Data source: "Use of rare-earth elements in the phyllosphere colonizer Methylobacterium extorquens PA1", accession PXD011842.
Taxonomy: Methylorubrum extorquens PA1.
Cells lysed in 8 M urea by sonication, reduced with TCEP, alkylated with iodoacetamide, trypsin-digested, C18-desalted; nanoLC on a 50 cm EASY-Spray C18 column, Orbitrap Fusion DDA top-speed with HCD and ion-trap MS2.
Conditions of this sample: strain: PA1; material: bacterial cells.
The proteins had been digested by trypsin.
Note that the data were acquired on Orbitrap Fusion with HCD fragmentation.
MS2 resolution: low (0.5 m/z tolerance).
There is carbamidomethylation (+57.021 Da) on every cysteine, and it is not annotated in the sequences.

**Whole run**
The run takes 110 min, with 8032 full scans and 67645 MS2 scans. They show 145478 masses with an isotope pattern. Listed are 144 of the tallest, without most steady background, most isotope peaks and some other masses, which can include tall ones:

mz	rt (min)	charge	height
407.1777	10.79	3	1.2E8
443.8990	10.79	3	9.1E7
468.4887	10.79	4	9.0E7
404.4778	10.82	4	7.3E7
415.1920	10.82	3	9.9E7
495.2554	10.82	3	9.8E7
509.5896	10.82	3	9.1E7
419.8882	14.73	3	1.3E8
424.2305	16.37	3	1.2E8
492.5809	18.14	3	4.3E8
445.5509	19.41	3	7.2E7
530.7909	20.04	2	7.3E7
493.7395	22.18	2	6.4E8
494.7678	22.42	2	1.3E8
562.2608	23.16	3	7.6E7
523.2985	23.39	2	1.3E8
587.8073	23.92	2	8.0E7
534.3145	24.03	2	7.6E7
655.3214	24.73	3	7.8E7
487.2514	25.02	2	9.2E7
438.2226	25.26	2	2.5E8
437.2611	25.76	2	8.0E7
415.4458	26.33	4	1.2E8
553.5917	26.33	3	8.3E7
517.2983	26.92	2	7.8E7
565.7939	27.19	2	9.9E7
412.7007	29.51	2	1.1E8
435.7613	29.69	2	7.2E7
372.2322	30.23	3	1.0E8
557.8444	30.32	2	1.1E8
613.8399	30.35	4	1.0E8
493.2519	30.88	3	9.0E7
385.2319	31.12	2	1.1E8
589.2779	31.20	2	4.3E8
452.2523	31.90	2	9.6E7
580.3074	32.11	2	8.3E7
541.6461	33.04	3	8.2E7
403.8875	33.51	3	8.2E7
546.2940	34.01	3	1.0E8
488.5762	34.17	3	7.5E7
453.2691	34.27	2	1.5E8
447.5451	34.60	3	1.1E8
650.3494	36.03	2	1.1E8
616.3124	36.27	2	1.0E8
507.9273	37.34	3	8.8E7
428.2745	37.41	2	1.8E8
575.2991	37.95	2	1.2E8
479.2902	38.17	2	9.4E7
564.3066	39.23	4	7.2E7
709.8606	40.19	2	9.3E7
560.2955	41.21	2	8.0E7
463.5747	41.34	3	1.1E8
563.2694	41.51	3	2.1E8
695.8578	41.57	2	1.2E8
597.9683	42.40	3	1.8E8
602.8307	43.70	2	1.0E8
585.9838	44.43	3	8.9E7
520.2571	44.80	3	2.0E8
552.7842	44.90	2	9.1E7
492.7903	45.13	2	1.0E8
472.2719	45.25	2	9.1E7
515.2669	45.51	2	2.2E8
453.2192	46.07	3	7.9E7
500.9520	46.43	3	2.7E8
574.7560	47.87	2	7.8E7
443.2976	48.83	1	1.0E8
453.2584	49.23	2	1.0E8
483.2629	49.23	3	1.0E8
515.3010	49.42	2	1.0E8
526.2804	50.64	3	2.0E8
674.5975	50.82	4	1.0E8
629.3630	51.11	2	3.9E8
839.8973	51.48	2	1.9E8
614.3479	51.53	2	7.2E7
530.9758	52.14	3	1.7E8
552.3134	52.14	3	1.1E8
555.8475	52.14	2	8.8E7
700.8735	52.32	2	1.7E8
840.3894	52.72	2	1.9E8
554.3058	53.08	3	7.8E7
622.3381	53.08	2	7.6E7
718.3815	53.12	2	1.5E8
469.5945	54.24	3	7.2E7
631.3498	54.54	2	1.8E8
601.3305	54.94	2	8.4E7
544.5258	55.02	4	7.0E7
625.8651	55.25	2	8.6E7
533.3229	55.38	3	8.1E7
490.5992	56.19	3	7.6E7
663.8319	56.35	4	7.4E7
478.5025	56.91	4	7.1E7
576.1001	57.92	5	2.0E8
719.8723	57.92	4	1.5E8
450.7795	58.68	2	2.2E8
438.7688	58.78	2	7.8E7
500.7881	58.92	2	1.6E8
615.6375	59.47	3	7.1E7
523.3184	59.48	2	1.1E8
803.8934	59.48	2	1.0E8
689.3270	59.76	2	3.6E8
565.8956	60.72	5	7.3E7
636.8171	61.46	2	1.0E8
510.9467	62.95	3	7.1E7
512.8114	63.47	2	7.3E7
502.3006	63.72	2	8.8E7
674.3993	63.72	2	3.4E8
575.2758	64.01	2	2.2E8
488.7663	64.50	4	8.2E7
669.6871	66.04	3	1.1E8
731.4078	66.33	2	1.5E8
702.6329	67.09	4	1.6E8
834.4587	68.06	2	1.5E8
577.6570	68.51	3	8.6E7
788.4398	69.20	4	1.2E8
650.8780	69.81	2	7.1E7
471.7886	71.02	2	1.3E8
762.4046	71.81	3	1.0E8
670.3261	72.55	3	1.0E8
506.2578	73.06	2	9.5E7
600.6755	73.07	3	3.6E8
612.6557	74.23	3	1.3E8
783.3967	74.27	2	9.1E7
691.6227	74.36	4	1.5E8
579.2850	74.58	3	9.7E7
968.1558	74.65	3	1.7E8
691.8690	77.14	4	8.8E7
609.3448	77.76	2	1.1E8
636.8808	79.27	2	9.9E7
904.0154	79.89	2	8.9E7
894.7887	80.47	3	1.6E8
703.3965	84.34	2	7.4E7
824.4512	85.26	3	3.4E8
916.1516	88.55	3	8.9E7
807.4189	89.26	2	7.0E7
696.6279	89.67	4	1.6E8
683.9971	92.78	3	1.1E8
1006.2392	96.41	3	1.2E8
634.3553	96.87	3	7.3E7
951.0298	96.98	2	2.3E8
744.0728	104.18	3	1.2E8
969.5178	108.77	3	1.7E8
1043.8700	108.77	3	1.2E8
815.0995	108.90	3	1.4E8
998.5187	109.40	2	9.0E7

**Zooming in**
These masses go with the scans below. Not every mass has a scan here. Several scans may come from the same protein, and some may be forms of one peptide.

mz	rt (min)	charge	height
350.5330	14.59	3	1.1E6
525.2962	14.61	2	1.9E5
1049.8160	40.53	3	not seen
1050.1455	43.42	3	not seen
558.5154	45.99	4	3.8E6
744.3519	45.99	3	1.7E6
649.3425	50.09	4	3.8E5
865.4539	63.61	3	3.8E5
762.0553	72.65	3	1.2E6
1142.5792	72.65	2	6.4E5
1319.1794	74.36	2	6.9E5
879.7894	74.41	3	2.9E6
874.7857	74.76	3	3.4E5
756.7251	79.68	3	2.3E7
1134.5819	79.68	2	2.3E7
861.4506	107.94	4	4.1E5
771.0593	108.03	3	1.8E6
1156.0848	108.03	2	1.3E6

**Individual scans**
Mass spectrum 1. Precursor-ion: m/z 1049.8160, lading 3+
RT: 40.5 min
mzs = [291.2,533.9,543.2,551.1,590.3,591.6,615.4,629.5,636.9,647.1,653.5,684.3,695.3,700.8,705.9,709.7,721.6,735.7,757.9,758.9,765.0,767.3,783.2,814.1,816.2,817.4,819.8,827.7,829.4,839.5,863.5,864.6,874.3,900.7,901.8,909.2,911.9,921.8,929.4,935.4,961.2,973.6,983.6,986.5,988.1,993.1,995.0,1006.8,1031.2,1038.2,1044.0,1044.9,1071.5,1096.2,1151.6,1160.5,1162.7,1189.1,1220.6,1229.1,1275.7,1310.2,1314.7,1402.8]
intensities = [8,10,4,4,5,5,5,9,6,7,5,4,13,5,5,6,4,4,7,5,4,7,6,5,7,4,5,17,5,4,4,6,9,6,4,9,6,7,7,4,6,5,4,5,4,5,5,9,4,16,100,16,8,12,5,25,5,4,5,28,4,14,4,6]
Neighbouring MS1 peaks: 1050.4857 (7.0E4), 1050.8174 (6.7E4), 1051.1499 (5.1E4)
Top hit: EGNDLYHEMIESNVNKNPKENGGSAEGSK, highly likely, 90%
Peak annotations: 1044.0 p-H2O+++; 1160.5 y12 or y22++; 1310.2 y24++; 1006.8 y28+++; 909.2 y18++; 1071.5 b9-H2O; 291.2 y3; 1402.8 y14; 973.6 y19++; 829.4 b7; 935.4 y10

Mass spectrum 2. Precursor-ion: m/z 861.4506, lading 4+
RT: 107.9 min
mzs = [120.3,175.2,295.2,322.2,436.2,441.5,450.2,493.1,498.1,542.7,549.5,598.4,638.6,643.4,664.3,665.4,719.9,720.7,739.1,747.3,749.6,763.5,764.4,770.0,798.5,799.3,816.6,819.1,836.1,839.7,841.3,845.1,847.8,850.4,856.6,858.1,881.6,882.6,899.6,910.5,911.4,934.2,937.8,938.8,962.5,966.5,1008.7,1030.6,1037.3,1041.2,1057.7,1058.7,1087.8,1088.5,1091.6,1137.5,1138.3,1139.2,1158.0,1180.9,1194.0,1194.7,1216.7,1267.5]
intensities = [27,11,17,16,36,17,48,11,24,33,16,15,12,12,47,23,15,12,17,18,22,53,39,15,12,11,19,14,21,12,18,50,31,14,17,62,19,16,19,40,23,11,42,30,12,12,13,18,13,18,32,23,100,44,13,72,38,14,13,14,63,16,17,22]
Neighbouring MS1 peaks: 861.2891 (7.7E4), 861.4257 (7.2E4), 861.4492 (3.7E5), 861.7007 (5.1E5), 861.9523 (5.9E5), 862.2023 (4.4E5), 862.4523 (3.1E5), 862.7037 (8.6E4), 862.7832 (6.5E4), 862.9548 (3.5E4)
Top hit: SRVALTGLTIAEDFRDQGQDVLFFVDNIFR, almost certain, 99%
Peak annotations: 1087.8 b20++; 1137.5 b21++; 1194.0 b22++; 763.5 y6; 450.2 b9++; 664.3 y5; 937.8 b17++; 910.5 y7; 542.7 b11++; 1057.7 y8; 120.3 imm(F); 665.4 y5 isotope; 911.4 y7 isotope; 1267.5 b23++; 899.6 b9; 881.6 b9-H2O; 322.2 y2; 1194.7 b12-H2O; 549.5 y4; 1180.9 y19++; 966.5 b18++; 798.5 b8; 175.2 y1

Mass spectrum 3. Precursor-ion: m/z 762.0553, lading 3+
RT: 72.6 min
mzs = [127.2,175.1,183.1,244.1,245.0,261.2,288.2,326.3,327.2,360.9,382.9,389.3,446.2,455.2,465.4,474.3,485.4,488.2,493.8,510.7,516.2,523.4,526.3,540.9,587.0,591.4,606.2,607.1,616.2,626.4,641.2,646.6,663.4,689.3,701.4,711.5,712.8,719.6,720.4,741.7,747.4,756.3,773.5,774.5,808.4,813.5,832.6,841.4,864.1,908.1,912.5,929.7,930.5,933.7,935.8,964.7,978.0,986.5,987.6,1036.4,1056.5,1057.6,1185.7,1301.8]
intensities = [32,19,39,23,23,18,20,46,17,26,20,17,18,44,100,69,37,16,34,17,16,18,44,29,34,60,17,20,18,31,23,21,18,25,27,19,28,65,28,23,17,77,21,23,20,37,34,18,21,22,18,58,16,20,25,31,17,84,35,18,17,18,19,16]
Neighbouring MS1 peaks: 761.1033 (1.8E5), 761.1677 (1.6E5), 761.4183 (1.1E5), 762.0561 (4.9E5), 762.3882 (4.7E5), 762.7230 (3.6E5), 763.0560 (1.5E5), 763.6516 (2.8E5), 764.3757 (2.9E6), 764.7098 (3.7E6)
Top hit: IM[Oxidation]NVIGEPIDEAGPIQSDTLR, almost certain, 99%
Peak annotations: 465.4 y8++; 986.5 y9; 474.3 b4; 719.6 y6; 591.4 y5; 929.7 y8; 987.6 y9 isotope; 493.8 y9++; 832.6 y7; 626.4 b6-H2O; 540.9 b10-H2O++; 720.4 y6 isotope; 641.2 b12-H2O++; 774.5 b15-H2O++; 773.5 b7; 288.2 y2; 175.1 y1; 1057.6 y10; 261.2 b2; 389.3 y3; 1301.8 y12

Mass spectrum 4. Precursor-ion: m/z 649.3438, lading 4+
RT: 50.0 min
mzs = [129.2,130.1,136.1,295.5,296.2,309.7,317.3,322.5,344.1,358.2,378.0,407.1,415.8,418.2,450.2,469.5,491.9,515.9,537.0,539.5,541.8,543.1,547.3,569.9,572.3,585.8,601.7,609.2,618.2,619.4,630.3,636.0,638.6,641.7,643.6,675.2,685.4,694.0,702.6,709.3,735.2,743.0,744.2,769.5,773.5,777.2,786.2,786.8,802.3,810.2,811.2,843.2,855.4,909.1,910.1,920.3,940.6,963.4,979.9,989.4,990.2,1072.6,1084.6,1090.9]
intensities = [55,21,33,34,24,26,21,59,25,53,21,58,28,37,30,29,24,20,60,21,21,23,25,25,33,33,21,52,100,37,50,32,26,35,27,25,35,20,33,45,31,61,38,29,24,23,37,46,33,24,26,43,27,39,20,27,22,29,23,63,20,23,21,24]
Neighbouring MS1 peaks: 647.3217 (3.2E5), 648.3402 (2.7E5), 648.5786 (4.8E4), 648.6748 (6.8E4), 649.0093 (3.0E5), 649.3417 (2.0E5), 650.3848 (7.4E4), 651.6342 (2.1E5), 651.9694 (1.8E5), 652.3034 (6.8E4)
Top hit: AIHQPAPPYTDQSTESQILVTGIK, almost certain, 99%
Peak annotations: 618.2 b6; 989.4 y18++; 358.2 b7++; 630.3 y6; 418.2 y4; 619.4 b6 isotope; 136.1 imm(Y); 702.6 y13++; 450.2 b4; 309.7 b6++; 638.6 y12++; 547.3 b5; 940.6 y17++ or y9-H2O; 317.3 y3

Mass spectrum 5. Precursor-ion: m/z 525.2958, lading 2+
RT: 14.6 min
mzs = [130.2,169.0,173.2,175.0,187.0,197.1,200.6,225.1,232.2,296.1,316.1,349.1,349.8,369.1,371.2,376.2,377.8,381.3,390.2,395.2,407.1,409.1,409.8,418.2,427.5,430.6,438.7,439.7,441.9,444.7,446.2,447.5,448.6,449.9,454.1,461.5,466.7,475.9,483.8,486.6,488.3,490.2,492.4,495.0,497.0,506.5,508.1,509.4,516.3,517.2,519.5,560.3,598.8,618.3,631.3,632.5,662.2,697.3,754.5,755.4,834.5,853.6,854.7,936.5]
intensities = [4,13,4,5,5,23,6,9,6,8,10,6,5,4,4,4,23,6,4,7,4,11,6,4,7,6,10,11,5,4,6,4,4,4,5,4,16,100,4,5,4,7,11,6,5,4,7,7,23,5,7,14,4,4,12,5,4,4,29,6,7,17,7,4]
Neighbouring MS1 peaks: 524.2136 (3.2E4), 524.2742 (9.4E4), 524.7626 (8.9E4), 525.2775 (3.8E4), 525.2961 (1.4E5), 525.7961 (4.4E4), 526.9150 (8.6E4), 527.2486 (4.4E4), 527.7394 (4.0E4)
Top hit: VPVGHNTLGR, almost certain, 99%
Peak annotations: 475.9 y9++; 754.5 y7; 516.3 p-H2O++; 197.1 b2; 377.8 y7++; 853.6 y8; 560.3 y5; 169.0 a2; 296.1 b3; 854.7 y8 isotope; 490.2 b5; 755.4 y7 isotope; 446.2 y4; 232.2 y2; 175.0 y1; 697.3 y6

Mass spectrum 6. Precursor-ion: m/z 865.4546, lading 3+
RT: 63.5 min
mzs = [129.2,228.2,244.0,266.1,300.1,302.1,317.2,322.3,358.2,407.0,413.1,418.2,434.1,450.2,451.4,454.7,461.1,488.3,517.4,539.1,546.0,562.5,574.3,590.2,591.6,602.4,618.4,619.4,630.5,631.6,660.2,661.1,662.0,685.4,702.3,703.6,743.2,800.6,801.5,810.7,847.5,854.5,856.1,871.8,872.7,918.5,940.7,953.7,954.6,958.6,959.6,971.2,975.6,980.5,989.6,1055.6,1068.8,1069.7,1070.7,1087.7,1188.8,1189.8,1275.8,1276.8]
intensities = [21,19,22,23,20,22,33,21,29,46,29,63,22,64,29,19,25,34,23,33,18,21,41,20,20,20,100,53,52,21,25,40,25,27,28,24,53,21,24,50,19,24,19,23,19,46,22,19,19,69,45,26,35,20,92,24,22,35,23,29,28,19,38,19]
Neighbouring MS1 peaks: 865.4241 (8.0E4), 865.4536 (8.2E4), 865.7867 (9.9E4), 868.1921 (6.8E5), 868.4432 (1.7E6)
Same neutral mass as scan 4, in a different charge state, but 13 min later. The peaks in common include that scan's b4, b6, b7++, y3, y4, y6 and y13++.
Top hit: AIHQPAPPYTDQSTESQILVTGIK, almost certain, 99%
Peak annotations: 618.4 b6; 958.6 y9; 450.2 b4; 418.2 y4; 619.4 b6 isotope; 630.5 y6; 810.7 y15++; 407.0 b8++; 959.6 y9 isotope; 1275.8 y12; 975.6 b9; 488.3 b9++; 539.1 b10++; 317.2 y3; 358.2 b7++; 1087.7 y10; 702.3 y13++; 1188.8 y11; 660.2 b12++; 854.5 y8-NH3; 801.5 y15-H2O++; 517.4 y5; 871.8 y8; 940.7 y17++; 322.3 b3; 631.6 y6 isotope; 129.2 y1-H2O; 1189.8 y11 isotope; 1276.8 y12 isotope

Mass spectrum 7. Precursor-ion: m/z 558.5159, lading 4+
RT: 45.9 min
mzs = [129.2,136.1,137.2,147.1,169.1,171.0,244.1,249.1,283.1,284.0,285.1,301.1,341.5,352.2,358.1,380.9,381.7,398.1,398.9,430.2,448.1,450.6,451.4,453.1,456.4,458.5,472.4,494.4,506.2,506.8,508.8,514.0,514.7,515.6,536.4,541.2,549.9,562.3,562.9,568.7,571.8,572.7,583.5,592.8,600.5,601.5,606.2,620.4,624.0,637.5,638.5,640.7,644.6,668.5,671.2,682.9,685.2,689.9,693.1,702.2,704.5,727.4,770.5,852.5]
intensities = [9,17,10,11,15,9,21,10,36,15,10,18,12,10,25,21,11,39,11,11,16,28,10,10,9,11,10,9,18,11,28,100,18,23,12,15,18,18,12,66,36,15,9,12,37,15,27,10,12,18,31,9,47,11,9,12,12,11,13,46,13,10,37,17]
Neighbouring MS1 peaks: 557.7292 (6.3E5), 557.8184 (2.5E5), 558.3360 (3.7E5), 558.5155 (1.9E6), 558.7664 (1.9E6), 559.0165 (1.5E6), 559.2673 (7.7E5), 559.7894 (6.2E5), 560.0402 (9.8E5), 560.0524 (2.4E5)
Top hit: EGNDLYHEMIESNVNKNPK, almost certain, 99%
Peak annotations: 514.0 y13+++; 568.7 y14+++; 644.6 y16+++; 702.2 y12++; 398.1 b4-H2O; 770.5 y13++; 600.5 y5; 571.8 y10++; 283.1 b3-H2O; 358.1 y3; 515.6 y9++; 244.1 y2; 637.5 y11++; 301.1 b3; 136.1 imm(Y); 601.5 y5 isotope; 169.1 b2-H2O; 147.1 y1; 398.9 b4-H2O isotope

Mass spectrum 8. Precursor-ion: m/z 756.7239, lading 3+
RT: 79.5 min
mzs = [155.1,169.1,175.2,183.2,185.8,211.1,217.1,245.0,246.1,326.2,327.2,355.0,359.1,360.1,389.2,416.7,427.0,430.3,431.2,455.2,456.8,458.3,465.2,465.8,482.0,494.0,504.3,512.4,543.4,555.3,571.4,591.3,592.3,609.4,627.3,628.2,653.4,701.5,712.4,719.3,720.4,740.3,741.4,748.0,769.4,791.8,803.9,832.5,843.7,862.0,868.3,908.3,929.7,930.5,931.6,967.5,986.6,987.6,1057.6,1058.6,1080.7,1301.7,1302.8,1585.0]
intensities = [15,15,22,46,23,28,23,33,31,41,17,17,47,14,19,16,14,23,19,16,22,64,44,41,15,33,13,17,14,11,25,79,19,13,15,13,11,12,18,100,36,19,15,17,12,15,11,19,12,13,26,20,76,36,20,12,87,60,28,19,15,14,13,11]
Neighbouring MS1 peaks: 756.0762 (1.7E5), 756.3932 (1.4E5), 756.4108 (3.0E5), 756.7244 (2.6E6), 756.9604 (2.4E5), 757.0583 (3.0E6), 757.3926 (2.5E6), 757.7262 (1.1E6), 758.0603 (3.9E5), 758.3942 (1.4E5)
Against scan 3, the neutral mass is about 15.99 Da lighter. Recurring here: that scan's y6, y7, y8, y8++, y9, y9++, y10 and y12. Shifted by that mass: that scan's b2 to 245.0, b4 to 458.3.
Top hit: IMNVIGEPIDEAGPIQSDTLR, almost certain, 99%
Peak annotations: 719.3 y6; 986.6 y9; 591.3 y5; 929.7 y8; 458.3 b4; 987.6 y9 isotope; 359.1 b3; 465.2 y8++; 930.5 y8 isotope; 720.4 y6 isotope; 245.0 b2; 494.0 y9++; 1057.6 y10; 571.4 b5; 430.3 a4; 217.1 a2; 175.2 y1; 389.2 y3; 1058.6 y10 isotope; 832.5 y7; 592.3 y5 isotope; 416.7 y7++; 1301.7 y12; 360.1 b3 isotope; 543.4 a5; 504.3 y4; 1302.8 y12 isotope; 967.5 b9

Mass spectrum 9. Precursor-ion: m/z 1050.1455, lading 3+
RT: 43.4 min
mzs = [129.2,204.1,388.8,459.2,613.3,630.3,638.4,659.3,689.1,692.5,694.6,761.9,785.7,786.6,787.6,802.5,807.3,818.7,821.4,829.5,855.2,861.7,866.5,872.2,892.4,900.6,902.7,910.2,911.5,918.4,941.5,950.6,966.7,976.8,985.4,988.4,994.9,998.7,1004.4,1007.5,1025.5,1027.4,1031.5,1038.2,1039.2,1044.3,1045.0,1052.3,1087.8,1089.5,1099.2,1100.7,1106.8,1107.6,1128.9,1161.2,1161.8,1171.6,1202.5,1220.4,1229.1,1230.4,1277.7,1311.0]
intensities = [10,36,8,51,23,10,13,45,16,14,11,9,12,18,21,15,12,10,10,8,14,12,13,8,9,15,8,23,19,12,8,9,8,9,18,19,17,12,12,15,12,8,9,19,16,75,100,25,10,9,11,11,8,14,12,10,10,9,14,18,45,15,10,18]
Top hit: EGNDLYHEMIESNVNKNPKEN[Deamidated]GGSAEGSK, about even, 50%; alternatively something else, about even, 50%
Peak annotations: 1044.3 p-H2O+++; 1229.1 y23++ or b21++; 988.4 y27+++; 1311.0 y24++; 994.9 b17++; 1007.5 y28+++; 692.5 y8 or b6; 1202.5 b10; 638.4 y13++; 807.3 y9; 918.4 y10-H2O; 1171.6 b20++; 1089.5 b9; 829.5 b7

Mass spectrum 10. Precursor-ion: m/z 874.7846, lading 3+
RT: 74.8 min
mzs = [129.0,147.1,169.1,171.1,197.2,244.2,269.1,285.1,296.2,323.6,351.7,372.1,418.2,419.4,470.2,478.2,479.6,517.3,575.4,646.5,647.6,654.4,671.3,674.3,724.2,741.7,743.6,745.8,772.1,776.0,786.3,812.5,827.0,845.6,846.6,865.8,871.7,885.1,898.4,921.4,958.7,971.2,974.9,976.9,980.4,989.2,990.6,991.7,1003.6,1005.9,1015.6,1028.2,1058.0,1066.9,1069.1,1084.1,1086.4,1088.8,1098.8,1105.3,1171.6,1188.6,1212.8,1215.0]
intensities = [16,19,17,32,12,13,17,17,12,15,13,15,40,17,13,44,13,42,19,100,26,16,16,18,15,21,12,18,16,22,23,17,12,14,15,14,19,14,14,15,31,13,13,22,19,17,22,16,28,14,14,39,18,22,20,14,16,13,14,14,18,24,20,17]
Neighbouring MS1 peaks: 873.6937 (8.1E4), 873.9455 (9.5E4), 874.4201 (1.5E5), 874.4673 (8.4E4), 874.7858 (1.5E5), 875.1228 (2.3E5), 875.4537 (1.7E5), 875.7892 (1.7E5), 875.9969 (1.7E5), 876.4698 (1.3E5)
Relative to scan 4, this peptide measures about 27.99 Da heavier. The peaks in common include scan 4's y4 and y18++. Moved by the same mass: scan 4's b4 to 478.2, b5 to 575.4, b6 to 646.5.
Top hit: [Formyl]-AIHQPAPPYTDQSTESQILVTGIK, more likely than not, 65%; alternatively something else, less likely, 35%
Peak annotations: 646.5 b6; 478.2 b4; 517.3 y5; 418.2 y4; 958.7 y9; 1003.6 b9; 647.6 b6 isotope; 1188.6 y11; 575.4 b5; 147.1 y1; 871.7 y8; 674.3 b12++; 989.2 y18++; 812.5 a8; 743.6 y7

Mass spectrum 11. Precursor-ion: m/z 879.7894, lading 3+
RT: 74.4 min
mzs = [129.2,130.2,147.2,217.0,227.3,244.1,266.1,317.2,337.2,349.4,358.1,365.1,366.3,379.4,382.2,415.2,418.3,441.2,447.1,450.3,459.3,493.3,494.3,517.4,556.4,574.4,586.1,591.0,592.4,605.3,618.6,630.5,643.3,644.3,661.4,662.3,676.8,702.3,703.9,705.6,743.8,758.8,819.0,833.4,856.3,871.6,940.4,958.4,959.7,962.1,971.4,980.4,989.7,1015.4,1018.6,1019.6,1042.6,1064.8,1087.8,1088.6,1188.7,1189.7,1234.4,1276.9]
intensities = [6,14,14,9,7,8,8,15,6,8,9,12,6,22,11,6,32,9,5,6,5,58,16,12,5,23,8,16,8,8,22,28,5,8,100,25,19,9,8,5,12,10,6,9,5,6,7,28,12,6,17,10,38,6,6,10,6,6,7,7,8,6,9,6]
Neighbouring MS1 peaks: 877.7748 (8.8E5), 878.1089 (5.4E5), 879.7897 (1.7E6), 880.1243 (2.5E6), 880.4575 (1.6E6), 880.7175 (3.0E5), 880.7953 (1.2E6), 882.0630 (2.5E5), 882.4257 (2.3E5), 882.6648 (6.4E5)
Against scan 4, this peptide measures about 43.00 Da heavier. The peaks in common include that scan's y3, y4, y6 and y13++. Shifted by that mass: scan 4's b4 to 493.3, b6 to 661.4.
Top hit: [Carbamyl]-AIHQPAPPYTDQSTESQILVTGIK, highly likely, 85%; alternatively something else, less likely, 15%
Peak annotations: 661.4 b6; 493.3 b4; 418.3 y4; 958.4 y9; 630.5 y6; 662.3 b6 isotope; 494.3 b4 isotope; 317.2 y3; 147.2 y1; 130.2 y1-NH3; 517.4 y5; 365.1 b3; 702.3 y13++; 1234.4 b11; 644.3 b6-NH3; 1188.7 y11; 1087.8 y10; 871.6 y8; 1018.6 b9; 129.2 y1-H2O; 337.2 a3; 643.3 b6-H2O

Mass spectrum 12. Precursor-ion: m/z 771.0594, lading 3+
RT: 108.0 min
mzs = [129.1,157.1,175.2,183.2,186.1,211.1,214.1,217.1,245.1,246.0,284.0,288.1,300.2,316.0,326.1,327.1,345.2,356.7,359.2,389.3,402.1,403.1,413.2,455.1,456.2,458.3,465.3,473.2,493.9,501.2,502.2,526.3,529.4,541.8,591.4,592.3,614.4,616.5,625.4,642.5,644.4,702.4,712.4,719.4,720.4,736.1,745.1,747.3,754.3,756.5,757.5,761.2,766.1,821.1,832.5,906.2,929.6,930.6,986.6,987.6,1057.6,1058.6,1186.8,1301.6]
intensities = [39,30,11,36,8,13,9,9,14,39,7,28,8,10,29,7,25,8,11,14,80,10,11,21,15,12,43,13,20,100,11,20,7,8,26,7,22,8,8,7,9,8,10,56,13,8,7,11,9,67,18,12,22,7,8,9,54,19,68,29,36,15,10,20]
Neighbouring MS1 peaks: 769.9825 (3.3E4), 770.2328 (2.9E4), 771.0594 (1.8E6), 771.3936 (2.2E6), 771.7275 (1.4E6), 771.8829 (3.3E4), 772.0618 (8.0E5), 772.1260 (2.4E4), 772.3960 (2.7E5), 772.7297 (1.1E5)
Relative to scan 8, the neutral mass is about 43.01 Da heavier. Recurring here: that scan's y6, y7, y8, y8++, y9, y9++, y10 and y12. Shifted by that mass: that scan's b3 to 402.1, b4 to 501.2, b5 to 614.4.
Top hit: [Carbamyl]-IMNVIGEPIDEAGPIQSDTLR, highly likely, 85%; alternatively something else, less likely, 15%
Peak annotations: 501.2 b4; 402.1 b3; 986.6 y9; 756.5 y14++; 719.4 y6; 929.6 y8; 465.3 y8++; 129.1 a1; 1057.6 y10; 157.1 b1; 987.6 y9 isotope; 288.1 b2 or y2; 591.4 y5; 614.4 b5; 493.9 y9++; 1301.6 y12; 930.6 y8 isotope; 1058.6 y10 isotope; 389.3 y3; 720.4 y6 isotope; 175.2 y1; 502.2 b4 isotope; 403.1 b3 isotope; 906.2 y17++; 702.4 y6-NH3; 832.5 y7; 592.3 y5 isotope; 529.4 y10++; 821.1 y15++; 642.5 y12-H2O++

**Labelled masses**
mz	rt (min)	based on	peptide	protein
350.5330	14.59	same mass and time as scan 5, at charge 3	VPVGHNTLGR	atpD
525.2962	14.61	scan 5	VPVGHNTLGR	atpD
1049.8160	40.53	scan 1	EGNDLYHEMIESNVNKNPKENGGSAEGSK	atpD
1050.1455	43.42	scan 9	EGNDLYHEMIESNVNKNPKEN[Deamidated]GGSAEGSK (uncertain)	atpD, if the peptide is right
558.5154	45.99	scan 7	EGNDLYHEMIESNVNKNPK	atpD
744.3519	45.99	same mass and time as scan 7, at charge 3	EGNDLYHEMIESNVNKNPK	atpD
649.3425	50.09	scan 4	AIHQPAPPYTDQSTESQILVTGIK	atpD
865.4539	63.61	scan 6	AIHQPAPPYTDQSTESQILVTGIK	atpD
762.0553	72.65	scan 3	IM[Oxidation]NVIGEPIDEAGPIQSDTLR	atpD
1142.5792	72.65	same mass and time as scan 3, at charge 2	IM[Oxidation]NVIGEPIDEAGPIQSDTLR	atpD
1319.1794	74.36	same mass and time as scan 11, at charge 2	[Carbamyl]-AIHQPAPPYTDQSTESQILVTGIK	atpD
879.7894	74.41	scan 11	[Carbamyl]-AIHQPAPPYTDQSTESQILVTGIK	atpD
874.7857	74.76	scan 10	[Formyl]-AIHQPAPPYTDQSTESQILVTGIK (uncertain)	atpD, if the peptide is right
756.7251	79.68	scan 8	IMNVIGEPIDEAGPIQSDTLR	atpD
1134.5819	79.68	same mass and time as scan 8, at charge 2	IMNVIGEPIDEAGPIQSDTLR	atpD
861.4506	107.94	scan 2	SRVALTGLTIAEDFRDQGQDVLFFVDNIFR	atpD
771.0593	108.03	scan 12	[Carbamyl]-IMNVIGEPIDEAGPIQSDTLR	atpD
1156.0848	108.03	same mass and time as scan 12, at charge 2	[Carbamyl]-IMNVIGEPIDEAGPIQSDTLR	atpD

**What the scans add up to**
- Scans 1, 2, 3, 4, 5, 6, 7, 8, 11 and 12: 6 peptides of ATP synthase subunit beta (atpD, A0A1S1P256, Methylorubrum extorquens). These scans cover residues 88-142, 196-224 and 240-269 of its 485 residues. Scans 9 and 10 may belong here too.